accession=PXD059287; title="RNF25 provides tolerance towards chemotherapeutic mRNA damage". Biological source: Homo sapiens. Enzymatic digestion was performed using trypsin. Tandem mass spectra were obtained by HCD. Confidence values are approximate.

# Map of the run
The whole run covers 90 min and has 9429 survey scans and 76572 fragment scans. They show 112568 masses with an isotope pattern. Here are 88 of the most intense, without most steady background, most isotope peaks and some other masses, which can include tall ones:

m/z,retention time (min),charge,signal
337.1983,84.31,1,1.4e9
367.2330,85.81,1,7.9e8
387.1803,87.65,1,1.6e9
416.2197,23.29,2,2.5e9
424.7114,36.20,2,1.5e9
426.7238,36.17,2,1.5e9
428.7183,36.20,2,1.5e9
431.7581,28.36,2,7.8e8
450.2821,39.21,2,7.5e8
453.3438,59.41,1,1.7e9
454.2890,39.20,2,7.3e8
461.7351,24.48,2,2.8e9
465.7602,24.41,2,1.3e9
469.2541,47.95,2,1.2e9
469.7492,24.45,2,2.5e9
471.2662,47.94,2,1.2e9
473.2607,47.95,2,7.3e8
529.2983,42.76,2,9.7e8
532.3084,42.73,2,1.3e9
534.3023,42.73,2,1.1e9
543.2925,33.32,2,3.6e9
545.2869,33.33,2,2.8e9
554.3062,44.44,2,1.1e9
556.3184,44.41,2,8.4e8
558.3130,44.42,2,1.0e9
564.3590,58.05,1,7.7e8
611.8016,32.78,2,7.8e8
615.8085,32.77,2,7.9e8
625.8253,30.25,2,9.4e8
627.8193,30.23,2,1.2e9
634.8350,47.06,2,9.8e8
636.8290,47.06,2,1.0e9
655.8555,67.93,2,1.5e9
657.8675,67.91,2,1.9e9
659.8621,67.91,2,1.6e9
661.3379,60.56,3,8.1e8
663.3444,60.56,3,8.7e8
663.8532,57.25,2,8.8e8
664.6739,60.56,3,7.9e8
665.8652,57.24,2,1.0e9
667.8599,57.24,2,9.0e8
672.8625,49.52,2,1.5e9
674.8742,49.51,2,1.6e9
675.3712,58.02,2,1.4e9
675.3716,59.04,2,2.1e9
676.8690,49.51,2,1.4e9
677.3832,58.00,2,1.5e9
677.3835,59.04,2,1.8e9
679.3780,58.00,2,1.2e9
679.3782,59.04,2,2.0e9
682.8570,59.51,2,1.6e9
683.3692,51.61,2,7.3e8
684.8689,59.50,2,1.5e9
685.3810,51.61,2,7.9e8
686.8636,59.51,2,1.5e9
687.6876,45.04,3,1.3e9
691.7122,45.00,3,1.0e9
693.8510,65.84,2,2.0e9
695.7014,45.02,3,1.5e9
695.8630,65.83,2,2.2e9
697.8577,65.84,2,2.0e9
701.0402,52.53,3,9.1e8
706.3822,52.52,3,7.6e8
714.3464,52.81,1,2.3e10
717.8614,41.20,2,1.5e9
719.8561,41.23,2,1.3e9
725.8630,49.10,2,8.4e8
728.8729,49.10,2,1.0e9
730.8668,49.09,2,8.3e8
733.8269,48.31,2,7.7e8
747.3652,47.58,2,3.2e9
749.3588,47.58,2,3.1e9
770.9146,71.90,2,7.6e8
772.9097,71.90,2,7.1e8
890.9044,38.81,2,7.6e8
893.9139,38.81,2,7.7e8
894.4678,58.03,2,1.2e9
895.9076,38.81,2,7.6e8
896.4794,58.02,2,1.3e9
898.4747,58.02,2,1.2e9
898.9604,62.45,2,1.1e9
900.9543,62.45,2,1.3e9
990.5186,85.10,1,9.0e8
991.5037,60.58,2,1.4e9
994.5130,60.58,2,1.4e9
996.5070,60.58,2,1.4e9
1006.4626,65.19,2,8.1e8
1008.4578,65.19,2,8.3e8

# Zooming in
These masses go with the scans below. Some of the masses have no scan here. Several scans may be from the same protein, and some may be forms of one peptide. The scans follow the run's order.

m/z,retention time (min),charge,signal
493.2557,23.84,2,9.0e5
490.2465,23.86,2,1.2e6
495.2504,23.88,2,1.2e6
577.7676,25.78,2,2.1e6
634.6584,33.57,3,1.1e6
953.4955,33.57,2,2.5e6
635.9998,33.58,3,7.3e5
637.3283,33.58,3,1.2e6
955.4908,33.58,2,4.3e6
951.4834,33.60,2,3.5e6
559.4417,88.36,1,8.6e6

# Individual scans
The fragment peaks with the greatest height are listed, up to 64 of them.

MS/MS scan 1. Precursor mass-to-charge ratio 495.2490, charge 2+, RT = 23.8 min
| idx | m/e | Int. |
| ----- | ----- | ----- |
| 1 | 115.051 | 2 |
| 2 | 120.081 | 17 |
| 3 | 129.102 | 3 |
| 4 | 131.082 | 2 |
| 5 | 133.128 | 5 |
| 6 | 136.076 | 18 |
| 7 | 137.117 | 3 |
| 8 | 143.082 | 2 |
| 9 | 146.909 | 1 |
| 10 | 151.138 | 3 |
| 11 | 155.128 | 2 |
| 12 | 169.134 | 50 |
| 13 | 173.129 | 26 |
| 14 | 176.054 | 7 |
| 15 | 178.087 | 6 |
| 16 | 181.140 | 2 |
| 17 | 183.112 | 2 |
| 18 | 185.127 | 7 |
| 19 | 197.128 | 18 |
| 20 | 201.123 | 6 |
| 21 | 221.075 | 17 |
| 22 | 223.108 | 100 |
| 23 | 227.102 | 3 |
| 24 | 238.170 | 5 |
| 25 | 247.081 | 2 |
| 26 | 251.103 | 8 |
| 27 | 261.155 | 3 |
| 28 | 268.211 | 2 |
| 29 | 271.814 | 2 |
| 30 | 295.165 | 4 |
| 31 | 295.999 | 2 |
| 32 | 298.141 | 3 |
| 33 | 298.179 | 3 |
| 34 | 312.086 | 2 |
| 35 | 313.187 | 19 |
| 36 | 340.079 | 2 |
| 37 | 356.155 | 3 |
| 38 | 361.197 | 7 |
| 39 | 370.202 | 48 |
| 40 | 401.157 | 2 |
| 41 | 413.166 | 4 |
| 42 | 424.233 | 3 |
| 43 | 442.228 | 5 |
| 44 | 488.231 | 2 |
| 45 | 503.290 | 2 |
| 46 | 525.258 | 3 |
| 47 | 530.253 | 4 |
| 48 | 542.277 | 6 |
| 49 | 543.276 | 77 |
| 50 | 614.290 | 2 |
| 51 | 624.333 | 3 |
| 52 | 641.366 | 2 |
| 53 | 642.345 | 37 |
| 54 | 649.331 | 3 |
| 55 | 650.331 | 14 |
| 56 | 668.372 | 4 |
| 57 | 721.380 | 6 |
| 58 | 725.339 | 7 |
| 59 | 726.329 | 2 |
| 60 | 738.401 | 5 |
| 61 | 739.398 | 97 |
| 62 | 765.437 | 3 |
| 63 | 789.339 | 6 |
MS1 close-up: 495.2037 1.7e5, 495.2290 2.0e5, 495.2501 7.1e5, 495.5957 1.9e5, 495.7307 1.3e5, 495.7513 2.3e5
Proposed sequence: SYPVTEQR[Label:13C(6)15N(4)]
Conf.: very high, 99%
Also possible: nothing close
Identified fragments: 136.076: Y immonium, 169.134: int. PV-CO, 173.129: int. VT-CO, 183.112: int. VT-H2O, 185.127: y1, 197.128: int. PV, 201.123: int. VT, 223.108: a2, 251.103: b2, 313.187: y2, 361.197: y6-H2O²⁺, 370.202: y6²⁺, 442.228: y3, 543.276: y4, 624.333: y5-H2O, 642.345: y5, 739.398: y6

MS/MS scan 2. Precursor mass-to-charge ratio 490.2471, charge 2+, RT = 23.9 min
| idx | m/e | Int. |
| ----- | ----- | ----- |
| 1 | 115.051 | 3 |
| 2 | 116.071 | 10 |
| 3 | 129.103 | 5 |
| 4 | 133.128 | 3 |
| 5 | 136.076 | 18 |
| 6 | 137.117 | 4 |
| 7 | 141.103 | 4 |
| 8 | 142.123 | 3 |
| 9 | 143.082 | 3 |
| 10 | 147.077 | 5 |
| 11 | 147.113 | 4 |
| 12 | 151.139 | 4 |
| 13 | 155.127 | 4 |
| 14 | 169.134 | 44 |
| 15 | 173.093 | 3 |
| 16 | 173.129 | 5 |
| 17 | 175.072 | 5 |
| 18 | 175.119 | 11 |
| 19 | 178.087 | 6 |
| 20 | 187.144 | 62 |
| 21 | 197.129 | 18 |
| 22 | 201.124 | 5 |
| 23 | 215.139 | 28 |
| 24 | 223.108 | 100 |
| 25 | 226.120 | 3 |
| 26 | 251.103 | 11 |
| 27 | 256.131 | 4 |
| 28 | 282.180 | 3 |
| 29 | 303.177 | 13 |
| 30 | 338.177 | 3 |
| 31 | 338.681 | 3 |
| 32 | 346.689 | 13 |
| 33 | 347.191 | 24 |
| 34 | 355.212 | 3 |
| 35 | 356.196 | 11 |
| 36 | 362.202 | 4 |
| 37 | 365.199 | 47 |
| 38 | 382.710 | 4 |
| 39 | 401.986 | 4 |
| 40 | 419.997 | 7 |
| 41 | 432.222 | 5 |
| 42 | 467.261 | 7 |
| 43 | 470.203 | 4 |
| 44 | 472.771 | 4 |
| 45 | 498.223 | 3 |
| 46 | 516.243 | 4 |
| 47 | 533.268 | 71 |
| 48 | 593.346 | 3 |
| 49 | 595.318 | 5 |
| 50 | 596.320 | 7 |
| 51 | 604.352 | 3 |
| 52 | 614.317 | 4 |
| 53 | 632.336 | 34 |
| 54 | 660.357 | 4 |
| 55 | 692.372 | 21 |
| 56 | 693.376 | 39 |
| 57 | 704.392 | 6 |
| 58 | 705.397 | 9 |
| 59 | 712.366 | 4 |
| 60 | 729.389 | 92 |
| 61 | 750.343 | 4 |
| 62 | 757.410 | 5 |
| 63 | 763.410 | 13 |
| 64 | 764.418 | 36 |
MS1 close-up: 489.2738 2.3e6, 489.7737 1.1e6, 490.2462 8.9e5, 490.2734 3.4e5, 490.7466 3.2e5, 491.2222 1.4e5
Against scan 1, this peptide measures about 10.00 Da lighter. Recurring here: scan 1's b2. Moved by the same mass: scan 1's y1 to 175.119, y2 to 303.177, y3 to 432.222, y4 to 533.268, y5 to 632.336.
Proposed sequence: SYPVTEQR
Conf.: very high, 99%
Also possible: nothing close
Identified fragments: 136.076: Y immonium, 169.134: int. PV-CO, 173.129: int. VT-CO, 175.119: y1, 197.129: int. PV, 201.124: int. VT, 223.108: a2, 251.103: b2, 303.177: y2, 356.196: y6-H2O²⁺, 365.199: y6²⁺, 432.222: y3, 516.243: y4-NH3, 533.268: y4, 632.336: y5, 712.366: y6-NH3, 729.389: y6

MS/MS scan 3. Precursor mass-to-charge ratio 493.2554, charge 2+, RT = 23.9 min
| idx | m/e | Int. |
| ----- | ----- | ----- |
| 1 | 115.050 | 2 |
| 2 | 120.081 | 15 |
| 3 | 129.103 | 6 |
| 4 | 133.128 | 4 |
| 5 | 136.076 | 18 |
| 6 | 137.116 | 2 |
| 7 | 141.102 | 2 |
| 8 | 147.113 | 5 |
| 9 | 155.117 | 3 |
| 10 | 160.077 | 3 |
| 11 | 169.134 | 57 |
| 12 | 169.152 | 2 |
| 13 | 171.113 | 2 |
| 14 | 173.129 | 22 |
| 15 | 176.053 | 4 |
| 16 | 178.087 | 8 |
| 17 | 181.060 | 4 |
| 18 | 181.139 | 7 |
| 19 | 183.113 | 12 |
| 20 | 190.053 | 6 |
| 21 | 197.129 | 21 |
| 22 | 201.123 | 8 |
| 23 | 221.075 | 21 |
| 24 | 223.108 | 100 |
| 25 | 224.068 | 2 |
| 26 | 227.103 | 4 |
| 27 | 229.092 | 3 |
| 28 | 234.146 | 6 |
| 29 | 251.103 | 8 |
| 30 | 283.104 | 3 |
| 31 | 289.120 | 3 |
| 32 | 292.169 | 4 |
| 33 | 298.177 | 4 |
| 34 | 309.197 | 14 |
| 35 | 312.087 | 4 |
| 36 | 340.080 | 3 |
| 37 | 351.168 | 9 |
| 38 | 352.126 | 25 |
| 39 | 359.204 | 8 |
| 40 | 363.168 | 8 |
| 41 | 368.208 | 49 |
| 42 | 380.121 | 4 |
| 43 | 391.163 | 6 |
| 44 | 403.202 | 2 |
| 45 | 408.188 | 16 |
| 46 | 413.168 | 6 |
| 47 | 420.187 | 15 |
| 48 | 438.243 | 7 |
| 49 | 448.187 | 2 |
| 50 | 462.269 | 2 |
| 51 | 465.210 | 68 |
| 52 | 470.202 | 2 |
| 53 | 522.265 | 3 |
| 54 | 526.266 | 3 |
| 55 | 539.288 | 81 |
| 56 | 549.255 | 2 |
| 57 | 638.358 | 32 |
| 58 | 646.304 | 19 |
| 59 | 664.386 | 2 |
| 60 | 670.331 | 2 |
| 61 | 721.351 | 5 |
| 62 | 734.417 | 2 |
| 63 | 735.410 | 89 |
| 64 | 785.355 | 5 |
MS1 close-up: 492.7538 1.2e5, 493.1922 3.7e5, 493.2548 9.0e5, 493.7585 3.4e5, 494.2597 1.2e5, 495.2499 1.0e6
Relative to scan 2, the neutral mass is about 6.02 Da heavier. Shared peaks include that scan's b2. Shifted by that mass: that scan's y1 to 181.139, y2 to 309.197, y3 to 438.243, y4 to 539.288, y5 to 638.358.
Proposed sequence: SYPVTEQR[Label:13C(6)]
Conf.: very high, 99%
Also possible: nothing close
Identified fragments: 136.076: Y immonium, 169.134: int. PV-CO, 173.129: int. VT-CO, 181.139: y1, 183.113: int. VT-H2O, 197.129: int. PV, 201.123: int. VT, 223.108: a2, 251.103: b2, 292.169: y2-NH3, 298.177: int. PVT, 309.197: y2, 359.204: y6-H2O²⁺, 368.208: y6²⁺, 438.243: y3, 522.265: y4-NH3, 539.288: y4, 638.358: y5, 735.410: y6

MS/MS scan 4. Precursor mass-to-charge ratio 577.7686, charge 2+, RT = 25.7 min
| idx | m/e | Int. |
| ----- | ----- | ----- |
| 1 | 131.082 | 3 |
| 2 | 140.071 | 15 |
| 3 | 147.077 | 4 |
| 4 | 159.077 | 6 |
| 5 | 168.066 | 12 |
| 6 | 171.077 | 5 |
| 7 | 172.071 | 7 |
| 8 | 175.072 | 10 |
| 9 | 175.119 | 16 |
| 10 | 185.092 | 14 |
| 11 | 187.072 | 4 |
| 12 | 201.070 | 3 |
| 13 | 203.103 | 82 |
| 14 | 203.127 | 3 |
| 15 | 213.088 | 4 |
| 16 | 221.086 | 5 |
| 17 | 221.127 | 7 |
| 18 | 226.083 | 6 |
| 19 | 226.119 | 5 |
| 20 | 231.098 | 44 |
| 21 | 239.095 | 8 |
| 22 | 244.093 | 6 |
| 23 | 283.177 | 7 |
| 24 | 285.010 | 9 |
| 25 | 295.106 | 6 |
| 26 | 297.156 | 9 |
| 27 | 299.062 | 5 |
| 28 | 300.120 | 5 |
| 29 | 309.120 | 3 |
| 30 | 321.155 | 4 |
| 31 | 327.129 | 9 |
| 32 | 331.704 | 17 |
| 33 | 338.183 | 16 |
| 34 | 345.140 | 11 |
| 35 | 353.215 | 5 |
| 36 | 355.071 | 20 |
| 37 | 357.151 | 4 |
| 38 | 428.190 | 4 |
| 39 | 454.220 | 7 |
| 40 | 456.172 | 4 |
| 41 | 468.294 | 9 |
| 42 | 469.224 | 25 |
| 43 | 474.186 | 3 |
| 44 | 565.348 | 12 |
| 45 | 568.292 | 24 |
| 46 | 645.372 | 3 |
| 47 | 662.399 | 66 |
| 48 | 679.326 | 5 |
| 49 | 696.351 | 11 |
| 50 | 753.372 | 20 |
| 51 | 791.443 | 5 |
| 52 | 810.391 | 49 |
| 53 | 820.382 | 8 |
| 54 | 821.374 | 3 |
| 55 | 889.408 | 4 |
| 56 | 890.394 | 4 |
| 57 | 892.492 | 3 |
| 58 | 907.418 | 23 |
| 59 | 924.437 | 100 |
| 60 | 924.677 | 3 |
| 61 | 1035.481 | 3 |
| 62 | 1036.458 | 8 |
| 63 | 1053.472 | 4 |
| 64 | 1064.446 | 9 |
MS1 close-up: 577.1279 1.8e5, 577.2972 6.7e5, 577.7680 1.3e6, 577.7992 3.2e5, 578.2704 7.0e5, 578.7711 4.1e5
Proposed sequence: TENGGQVMYR
Conf.: very high, 99%
Also possible: nothing close
Identified fragments: 172.071: int. NG, 175.119: y1, 203.103: a2, 213.088: b2-H2O, 226.083: int. EN-H2O, 231.098: b2, 244.093: int. EN, 321.155: y2-NH3, 327.129: b3-H2O, 338.183: y2, 345.140: b3, 357.151: int. NGGQ, 469.224: y3, 568.292: y4, 679.326: y5-NH3, 696.351: y5, 753.372: y6, 810.391: y7, 907.418: y8-NH3, 924.437: y8, 1036.458: y9-NH3, 1053.472: y9
Probable co-eluting peptide: SSSTEPPPPVR/2 at m/z 577.30, with 175.072: b2, 468.294: y4, 565.348: y5, 662.399: y6, 791.443: y7, 892.492: y8

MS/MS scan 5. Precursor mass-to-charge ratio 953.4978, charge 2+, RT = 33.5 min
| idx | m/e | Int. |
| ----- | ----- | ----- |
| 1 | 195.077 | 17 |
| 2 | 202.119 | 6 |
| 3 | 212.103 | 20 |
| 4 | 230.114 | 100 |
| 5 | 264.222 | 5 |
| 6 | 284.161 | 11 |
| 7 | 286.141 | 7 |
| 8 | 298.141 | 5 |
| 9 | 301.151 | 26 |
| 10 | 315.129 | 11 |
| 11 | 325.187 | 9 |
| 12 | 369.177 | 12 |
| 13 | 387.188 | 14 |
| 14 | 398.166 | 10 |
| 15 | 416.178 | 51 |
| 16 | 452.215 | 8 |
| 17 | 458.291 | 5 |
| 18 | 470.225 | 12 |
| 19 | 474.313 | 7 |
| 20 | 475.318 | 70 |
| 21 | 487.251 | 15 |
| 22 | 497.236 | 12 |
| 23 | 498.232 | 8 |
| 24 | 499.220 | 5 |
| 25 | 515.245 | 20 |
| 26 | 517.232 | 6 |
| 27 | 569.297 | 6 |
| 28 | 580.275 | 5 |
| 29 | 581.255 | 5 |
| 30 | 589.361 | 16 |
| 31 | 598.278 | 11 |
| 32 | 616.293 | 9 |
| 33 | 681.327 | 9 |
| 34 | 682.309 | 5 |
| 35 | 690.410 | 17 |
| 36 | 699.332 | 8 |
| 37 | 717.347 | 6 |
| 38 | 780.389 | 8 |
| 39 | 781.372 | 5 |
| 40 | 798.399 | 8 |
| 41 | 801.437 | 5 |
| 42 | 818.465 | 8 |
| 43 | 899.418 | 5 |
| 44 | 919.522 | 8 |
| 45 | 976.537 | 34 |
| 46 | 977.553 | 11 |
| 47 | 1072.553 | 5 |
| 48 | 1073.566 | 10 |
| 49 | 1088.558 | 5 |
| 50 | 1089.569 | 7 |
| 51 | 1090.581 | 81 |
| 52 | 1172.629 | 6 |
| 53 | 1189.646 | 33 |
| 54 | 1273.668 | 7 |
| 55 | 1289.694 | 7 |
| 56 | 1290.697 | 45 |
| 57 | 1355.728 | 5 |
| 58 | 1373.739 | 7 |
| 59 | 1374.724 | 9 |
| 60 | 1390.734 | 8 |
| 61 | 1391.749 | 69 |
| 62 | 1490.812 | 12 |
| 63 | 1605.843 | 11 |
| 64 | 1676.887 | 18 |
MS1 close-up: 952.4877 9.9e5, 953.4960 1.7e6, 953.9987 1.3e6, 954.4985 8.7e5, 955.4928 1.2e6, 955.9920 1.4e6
Proposed sequence: TQADVTTVNGTQTNPNIK[Label:2H(4)]
Conf.: very high, 99%
Also possible: nothing close
Identified fragments: 202.119: a2, 212.103: b2-H2O, 230.114: b2, 264.222: y2, 286.141: int. ADV, 301.151: b3, 315.129: int. QAD, 325.187: int. PNI, 387.188: int. ADVT, 398.166: b4-H2O, 416.178: b4, 458.291: y4-NH3, 475.318: y4, 487.251: a5, 497.236: b5-H2O, 515.245: b5, 589.361: y5, 598.278: b6-H2O, 616.293: b6, 690.410: y6, 699.332: b7-H2O, 717.347: b7, 798.399: b8-H2O, 801.437: y7-NH3, 818.465: y7, 919.522: y8, 976.537: y9, 1090.581: y10, 1172.629: y11-NH3, 1189.646: y11, 1273.668: y12-NH3, 1290.697: y12, 1373.739: y13-H2O, 1374.724: y13-NH3, 1391.749: y13, 1490.812: y14, 1605.843: y15, 1676.887: y16

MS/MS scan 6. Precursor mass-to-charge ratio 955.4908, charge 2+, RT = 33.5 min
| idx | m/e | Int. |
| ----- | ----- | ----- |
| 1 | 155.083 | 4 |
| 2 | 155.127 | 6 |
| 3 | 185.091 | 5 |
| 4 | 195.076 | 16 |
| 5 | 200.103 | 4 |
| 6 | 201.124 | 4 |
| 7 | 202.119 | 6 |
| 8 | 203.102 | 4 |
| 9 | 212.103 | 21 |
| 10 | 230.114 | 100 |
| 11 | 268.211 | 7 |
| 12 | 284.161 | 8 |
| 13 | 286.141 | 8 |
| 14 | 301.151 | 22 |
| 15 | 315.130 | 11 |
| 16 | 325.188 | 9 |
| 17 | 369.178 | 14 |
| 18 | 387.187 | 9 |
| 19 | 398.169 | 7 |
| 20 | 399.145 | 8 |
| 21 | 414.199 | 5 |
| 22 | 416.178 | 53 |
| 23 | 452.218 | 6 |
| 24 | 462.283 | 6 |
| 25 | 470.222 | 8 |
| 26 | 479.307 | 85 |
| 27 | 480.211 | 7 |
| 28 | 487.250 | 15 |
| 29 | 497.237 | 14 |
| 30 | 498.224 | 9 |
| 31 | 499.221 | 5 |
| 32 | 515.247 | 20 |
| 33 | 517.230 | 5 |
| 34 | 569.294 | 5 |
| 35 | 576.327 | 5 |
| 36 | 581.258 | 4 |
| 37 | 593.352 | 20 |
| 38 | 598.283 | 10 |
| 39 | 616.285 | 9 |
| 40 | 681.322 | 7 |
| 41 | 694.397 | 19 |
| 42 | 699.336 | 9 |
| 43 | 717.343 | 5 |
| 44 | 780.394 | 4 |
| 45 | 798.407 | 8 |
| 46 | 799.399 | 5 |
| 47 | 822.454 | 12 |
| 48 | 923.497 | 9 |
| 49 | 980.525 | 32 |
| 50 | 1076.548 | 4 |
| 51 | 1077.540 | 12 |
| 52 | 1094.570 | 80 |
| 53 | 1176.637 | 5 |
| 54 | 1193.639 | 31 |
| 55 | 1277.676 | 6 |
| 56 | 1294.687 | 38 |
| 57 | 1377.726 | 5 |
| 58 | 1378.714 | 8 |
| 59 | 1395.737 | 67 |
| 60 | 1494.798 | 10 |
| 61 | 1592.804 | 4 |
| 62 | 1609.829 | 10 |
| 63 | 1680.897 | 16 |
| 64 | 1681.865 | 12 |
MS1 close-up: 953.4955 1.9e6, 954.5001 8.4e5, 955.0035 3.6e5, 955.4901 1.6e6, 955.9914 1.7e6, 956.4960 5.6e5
Against scan 5, the neutral mass is about 3.99 Da heavier. The peaks in common include that scan's b2, b3, b4, b5 and b7. Shifted by that mass: scan 5's y2 to 268.211, y4 to 479.307, y5 to 593.352, y6 to 694.397, y7 to 822.454.
Proposed sequence: TQADVTTVNGTQTNPNIK[Label:13C(6)15N(2)]
Conf.: very high, 99%
Also possible: nothing close
Identified fragments: 155.127: y1, 185.091: int. TT-H2O, 200.103: int. QA, 201.124: int. VT, 202.119: a2, 203.102: int. TT, 212.103: b2-H2O, 230.114: b2, 268.211: y2, 286.141: int. ADV, 301.151: b3, 315.130: int. QAD, 325.188: int. PNI, 387.187: int. ADVT, 398.169: b4-H2O, 414.199: int. QADV, 416.178: b4, 462.283: y4-NH3, 479.307: y4, 487.250: a5, 497.237: b5-H2O, 498.224: b5-NH3, 515.247: b5, 576.327: y5-NH3, 593.352: y5, 598.283: b6-H2O, 694.397: y6, 699.336: b7-H2O, 717.343: b7, 798.407: b8-H2O, 822.454: y7, 923.497: y8, 980.525: y9, 1076.548: y10-H2O, 1077.540: y10-NH3, 1094.570: y10, 1193.639: y11, 1294.687: y12, 1377.726: y13-H2O, 1378.714: y13-NH3, 1395.737: y13, 1494.798: y14, 1592.804: y15-NH3, 1609.829: y15

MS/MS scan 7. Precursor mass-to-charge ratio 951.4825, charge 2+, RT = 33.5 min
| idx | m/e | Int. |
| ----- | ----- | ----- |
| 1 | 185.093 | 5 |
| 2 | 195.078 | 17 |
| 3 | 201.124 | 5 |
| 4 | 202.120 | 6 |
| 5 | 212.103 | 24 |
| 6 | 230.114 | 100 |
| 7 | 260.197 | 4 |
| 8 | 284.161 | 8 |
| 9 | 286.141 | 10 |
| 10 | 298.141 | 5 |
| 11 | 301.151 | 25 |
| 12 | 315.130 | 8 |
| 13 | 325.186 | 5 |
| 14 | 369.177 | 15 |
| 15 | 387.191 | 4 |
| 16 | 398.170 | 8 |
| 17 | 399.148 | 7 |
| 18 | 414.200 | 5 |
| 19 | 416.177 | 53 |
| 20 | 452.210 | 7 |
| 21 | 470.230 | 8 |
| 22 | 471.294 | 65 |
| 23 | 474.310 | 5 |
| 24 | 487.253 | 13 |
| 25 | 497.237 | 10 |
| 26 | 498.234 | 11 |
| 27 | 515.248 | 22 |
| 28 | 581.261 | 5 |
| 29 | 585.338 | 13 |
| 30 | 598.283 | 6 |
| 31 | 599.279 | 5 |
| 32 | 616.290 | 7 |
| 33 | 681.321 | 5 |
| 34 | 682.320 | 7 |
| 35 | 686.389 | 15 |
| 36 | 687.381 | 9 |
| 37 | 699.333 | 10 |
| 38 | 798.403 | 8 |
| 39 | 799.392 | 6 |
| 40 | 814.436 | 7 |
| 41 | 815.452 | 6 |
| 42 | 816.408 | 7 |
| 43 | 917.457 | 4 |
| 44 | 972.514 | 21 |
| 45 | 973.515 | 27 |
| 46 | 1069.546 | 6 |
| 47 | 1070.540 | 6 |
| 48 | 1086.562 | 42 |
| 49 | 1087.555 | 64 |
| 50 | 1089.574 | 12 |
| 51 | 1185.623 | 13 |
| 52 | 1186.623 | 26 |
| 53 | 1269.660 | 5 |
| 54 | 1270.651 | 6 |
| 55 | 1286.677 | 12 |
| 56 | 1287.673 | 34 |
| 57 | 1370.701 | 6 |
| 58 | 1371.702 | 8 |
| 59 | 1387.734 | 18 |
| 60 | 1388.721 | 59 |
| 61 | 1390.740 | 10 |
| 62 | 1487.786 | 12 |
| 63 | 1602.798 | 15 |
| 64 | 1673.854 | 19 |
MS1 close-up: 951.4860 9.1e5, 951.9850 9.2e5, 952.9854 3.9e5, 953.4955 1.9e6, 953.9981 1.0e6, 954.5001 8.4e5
Against scan 5, the neutral mass is about 4.03 Da lighter. The peaks in common include that scan's b2, b3, b4, b5 and b6. Moved by the same mass: scan 5's y2 to 260.197, y4 to 471.294, y5 to 585.338, y6 to 686.389, y7 to 814.436.
Proposed sequence: TQADVTTVNGTQTNPNIK
Conf.: very high, 99%
Also possible: nothing close
Identified fragments: 201.124: int. VT, 202.120: a2, 212.103: b2-H2O, 230.114: b2, 260.197: y2, 286.141: int. ADV, 301.151: b3, 315.130: int. QAD, 325.186: int. PNI, 387.191: int. ADVT, 398.170: b4-H2O, 399.148: b4-NH3, 414.200: int. QADV, 416.177: b4, 471.294: y4, 487.253: a5, 497.237: b5-H2O, 515.248: b5, 585.338: y5, 598.283: b6-H2O, 599.279: b6-NH3, 616.290: b6, 686.389: y6, 699.333: b7-H2O, 798.403: b8-H2O, 799.392: b8-NH3, 814.436: y7, 816.408: b8, 972.514: y9, 1069.546: y10-NH3, 1086.562: y10, 1185.623: y11, 1269.660: y12-NH3, 1286.677: y12, 1370.701: y13-NH3, 1371.702: y13-NH3 isotope, 1387.734: y13

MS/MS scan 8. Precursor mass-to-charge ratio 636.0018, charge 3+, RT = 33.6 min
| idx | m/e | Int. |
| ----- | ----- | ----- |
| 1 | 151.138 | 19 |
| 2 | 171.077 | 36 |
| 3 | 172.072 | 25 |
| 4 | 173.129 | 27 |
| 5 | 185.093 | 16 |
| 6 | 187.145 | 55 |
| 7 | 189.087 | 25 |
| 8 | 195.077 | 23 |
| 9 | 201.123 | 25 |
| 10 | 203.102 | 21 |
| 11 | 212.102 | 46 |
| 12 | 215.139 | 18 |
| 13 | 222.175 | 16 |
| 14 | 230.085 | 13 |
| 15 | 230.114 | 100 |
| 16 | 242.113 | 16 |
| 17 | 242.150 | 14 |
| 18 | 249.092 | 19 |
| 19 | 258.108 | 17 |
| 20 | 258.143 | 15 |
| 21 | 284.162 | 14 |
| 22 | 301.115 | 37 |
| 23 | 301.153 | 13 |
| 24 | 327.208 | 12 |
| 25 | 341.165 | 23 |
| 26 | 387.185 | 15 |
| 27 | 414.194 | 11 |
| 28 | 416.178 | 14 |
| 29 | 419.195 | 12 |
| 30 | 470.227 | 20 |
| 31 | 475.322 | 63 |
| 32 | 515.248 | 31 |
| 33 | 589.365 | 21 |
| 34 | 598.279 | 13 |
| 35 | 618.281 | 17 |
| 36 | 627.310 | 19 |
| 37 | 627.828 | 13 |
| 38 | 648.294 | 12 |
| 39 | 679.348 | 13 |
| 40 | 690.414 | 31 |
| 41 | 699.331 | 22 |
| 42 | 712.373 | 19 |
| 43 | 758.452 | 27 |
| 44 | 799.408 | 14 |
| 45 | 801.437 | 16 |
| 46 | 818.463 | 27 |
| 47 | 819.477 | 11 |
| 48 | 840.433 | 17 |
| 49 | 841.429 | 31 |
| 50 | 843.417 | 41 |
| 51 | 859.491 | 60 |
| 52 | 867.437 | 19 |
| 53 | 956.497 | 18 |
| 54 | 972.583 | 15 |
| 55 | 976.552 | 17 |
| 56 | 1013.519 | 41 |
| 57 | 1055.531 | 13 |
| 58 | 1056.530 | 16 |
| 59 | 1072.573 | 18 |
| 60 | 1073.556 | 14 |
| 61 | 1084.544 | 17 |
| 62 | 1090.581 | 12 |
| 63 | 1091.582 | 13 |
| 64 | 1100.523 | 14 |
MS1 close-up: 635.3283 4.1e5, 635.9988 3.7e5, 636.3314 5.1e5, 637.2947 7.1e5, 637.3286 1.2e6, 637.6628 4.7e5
Same neutral mass as scan 5, at another charge and at about the same time. Shared peaks include that scan's b4, b5, y4, y5, y6, y7, y9 and y10.
Proposed sequence: TQADVTTVNGTQTNPNIK[Label:2H(4)]
Conf.: very high, 99%
Also possible: nothing close
Identified fragments: 151.138: y1, 212.102: b2-H2O, 230.114: b2, 301.153: b3, 416.178: b4, 475.322: y4, 515.248: b5, 589.365: y5, 598.279: b6-H2O, 690.414: y6, 699.331: b7-H2O, 801.437: y7-NH3, 818.463: y7, 976.552: y9, 1072.573: y10-H2O, 1073.556: y10-NH3, 1090.581: y10, 1091.582: y10 isotope

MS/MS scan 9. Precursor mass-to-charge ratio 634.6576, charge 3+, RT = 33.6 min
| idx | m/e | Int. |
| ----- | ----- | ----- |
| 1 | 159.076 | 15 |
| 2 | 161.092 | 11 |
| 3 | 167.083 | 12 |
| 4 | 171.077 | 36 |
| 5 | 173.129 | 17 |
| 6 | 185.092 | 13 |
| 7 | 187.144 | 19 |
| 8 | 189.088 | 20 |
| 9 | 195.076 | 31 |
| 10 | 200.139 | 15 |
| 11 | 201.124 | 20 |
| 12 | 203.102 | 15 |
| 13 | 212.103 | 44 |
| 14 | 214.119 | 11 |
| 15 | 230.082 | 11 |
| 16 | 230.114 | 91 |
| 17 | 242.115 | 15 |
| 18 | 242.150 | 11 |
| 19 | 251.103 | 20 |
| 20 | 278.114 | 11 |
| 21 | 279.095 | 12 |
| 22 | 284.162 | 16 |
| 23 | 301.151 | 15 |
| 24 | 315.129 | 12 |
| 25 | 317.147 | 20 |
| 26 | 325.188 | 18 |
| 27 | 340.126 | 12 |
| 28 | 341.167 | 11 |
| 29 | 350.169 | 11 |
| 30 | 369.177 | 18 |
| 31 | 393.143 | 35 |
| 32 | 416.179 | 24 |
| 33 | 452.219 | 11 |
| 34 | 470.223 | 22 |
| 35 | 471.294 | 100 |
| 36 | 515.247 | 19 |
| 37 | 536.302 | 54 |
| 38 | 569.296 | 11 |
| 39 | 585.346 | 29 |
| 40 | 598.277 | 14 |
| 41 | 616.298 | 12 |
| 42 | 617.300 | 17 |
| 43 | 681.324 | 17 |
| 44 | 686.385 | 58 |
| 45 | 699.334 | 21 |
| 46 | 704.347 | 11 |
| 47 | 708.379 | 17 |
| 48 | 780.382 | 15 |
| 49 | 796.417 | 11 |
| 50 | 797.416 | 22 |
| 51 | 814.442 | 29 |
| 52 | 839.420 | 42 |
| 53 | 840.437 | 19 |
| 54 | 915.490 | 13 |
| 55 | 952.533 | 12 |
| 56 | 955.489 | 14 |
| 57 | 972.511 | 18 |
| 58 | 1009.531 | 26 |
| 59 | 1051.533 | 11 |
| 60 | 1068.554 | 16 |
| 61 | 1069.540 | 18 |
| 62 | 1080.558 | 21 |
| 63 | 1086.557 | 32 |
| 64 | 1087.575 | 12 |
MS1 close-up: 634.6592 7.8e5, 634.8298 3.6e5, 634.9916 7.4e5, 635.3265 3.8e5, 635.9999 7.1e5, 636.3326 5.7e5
The same neutral mass as scan 7, at another charge and at about the same time. Shared peaks include that scan's b4, b5, b6, y4, y6, y7, y9 and y10.
Proposed sequence: TQADVTTVNGTQTNPNIK
Conf.: very high, 99%
Also possible: nothing close
Identified fragments: 159.076: int. GT, 173.129: int. VT-CO, 185.092: int. TT-H2O, 201.124: int. VT, 203.102: int. TT, 212.103: b2-H2O, 214.119: int. VN, 230.114: b2, 301.151: b3, 315.129: int. QAD, 325.188: int. PNI, 416.179: b4, 471.294: y4, 515.247: b5, 616.298: b6, 686.385: y6, 699.334: b7-H2O, 797.416: y7-NH3, 814.442: y7, 915.490: y8, 955.489: y9-NH3, 972.511: y9, 1068.554: y10-H2O, 1069.540: y10-NH3, 1086.557: y10

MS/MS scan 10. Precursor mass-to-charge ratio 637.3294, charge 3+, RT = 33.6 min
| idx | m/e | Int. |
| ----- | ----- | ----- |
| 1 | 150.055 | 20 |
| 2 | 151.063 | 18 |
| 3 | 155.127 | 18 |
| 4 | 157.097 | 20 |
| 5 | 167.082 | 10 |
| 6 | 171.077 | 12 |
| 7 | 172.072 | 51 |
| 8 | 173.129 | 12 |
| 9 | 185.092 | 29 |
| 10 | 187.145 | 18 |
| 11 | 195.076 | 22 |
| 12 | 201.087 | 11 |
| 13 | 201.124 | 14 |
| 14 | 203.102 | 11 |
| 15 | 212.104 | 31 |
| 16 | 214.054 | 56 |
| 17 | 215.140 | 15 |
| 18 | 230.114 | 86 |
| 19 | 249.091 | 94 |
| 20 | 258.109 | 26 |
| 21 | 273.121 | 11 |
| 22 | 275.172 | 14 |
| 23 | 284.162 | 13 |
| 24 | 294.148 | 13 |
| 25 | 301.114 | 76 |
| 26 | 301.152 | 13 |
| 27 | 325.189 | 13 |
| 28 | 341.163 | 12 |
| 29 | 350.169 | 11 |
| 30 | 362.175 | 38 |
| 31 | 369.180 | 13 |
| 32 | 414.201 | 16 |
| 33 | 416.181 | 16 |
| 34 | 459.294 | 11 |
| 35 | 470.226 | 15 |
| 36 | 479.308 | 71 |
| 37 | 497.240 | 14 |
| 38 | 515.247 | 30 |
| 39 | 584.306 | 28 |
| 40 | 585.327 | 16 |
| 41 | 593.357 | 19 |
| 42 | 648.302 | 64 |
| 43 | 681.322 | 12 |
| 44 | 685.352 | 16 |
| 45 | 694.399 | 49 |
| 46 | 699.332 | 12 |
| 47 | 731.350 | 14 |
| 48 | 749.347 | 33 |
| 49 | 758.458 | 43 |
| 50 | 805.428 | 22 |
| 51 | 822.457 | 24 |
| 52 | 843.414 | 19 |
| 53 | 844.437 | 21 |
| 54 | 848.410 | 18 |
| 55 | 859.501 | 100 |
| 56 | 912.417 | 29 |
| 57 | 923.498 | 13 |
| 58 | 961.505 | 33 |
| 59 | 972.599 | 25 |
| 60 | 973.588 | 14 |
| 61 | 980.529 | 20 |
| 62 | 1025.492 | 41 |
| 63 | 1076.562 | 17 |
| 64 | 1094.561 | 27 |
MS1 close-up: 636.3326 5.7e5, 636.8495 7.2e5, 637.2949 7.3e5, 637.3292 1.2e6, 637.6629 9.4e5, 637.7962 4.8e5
Same neutral mass as scan 6, in a different charge state and at about the same time. The peaks in common include scan 6's y1, y4, y5, y6, y7, y8, y9 and y10.
Proposed sequence: TQADVTTVNGTQTNPNIK[Label:13C(6)15N(2)]
Conf.: very high, 99%
Also possible: nothing close
Identified fragments: 155.127: y1, 212.104: b2-H2O, 230.114: b2, 273.121: int. NGT, 301.152: b3, 325.189: int. PNI, 414.201: int. QADV, 416.181: b4, 479.308: y4, 497.240: b5-H2O, 515.247: b5, 593.357: y5, 694.399: y6, 699.332: b7-H2O, 805.428: y15²⁺, 822.457: y7, 923.498: y8, 980.529: y9, 1076.562: y10-H2O, 1094.561: y10

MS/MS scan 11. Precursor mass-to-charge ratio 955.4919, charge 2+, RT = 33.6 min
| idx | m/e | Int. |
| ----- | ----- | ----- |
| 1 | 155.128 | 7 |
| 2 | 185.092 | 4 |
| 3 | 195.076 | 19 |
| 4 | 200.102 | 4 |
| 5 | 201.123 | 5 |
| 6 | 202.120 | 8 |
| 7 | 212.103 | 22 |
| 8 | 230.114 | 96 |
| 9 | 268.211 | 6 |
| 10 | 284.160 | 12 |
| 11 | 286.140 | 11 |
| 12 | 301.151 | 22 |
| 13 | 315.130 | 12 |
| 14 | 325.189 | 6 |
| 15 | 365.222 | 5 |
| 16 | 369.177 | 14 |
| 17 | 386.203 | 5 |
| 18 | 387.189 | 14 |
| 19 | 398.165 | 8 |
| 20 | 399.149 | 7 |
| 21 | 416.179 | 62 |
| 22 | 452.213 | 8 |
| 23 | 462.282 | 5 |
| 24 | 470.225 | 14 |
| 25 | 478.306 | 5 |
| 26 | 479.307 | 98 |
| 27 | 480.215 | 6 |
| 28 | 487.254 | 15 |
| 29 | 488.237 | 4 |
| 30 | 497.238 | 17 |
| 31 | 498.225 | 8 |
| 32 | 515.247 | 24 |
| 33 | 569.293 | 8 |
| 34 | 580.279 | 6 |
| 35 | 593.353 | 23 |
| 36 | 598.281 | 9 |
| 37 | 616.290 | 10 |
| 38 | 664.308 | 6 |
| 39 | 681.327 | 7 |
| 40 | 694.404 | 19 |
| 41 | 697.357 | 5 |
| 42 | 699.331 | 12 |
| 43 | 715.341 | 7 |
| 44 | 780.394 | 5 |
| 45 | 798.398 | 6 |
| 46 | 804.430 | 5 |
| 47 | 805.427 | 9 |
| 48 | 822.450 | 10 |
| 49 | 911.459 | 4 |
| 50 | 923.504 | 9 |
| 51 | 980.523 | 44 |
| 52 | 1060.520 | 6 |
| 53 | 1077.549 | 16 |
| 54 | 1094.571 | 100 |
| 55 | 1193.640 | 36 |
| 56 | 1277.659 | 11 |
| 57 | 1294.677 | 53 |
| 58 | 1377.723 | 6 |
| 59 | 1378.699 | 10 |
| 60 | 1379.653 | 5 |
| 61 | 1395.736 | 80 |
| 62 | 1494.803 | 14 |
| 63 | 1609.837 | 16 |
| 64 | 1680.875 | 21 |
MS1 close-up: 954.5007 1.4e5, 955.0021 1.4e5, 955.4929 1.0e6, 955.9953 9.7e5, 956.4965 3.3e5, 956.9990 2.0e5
The same precursor as scan 6 and at about the same time. The peaks in common include scan 6's y8, y9, y10, y11, y12, y13, y14 and y15.
Proposed sequence: TQADVTTVNGTQTNPNIK[Label:13C(6)15N(2)]
Conf.: very high, 99%
Also possible: nothing close
Identified fragments: 155.128: y1, 200.102: int. QA, 201.123: int. VT, 202.120: a2, 212.103: b2-H2O, 230.114: b2, 268.211: y2, 286.140: int. ADV, 301.151: b3, 315.130: int. QAD, 325.189: int. PNI, 365.222: y3-NH3, 387.189: int. ADVT, 398.165: b4-H2O, 399.149: b4-NH3, 416.179: b4, 462.282: y4-NH3, 479.307: y4, 487.254: a5, 497.238: b5-H2O, 498.225: b5-NH3, 515.247: b5, 593.353: y5, 598.281: b6-H2O, 616.290: b6, 694.404: y6, 699.331: b7-H2O, 798.398: b8-H2O, 805.427: y15²⁺, 822.450: y7, 923.504: y8, 980.523: y9, 1077.549: y10-NH3, 1094.571: y10, 1193.640: y11, 1277.659: y12-NH3, 1294.677: y12, 1377.723: y13-H2O, 1378.699: y13-NH3, 1395.736: y13, 1494.803: y14, 1609.837: y15, 1680.875: y16

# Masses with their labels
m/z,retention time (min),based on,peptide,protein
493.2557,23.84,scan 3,SYPVTEQR[Label:13C(6)],CKAP2L
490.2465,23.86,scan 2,SYPVTEQR,CKAP2L
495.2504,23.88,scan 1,SYPVTEQR[Label:13C(6)15N(4)],CKAP2L
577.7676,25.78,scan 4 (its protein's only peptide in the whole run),TENGGQVMYR,USF1 (rests on one peptide)
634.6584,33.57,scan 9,TQADVTTVNGTQTNPNIK,CKAP2L
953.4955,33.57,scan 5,TQADVTTVNGTQTNPNIK[Label:2H(4)],CKAP2L
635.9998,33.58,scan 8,TQADVTTVNGTQTNPNIK[Label:2H(4)],CKAP2L
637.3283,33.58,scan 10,TQADVTTVNGTQTNPNIK[Label:13C(6)15N(2)],CKAP2L
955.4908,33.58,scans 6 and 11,TQADVTTVNGTQTNPNIK[Label:13C(6)15N(2)],CKAP2L
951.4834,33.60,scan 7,TQADVTTVNGTQTNPNIK,CKAP2L
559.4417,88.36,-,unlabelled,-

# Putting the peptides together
- Scans 1, 2, 3, 5, 6, 7, 8, 9, 10 and 11: 2 peptides of Cytoskeleton-associated protein 2-like (CKAP2L, Q8IYA6). These scans cover residues 320-327 and 439-456 of its 745 residues.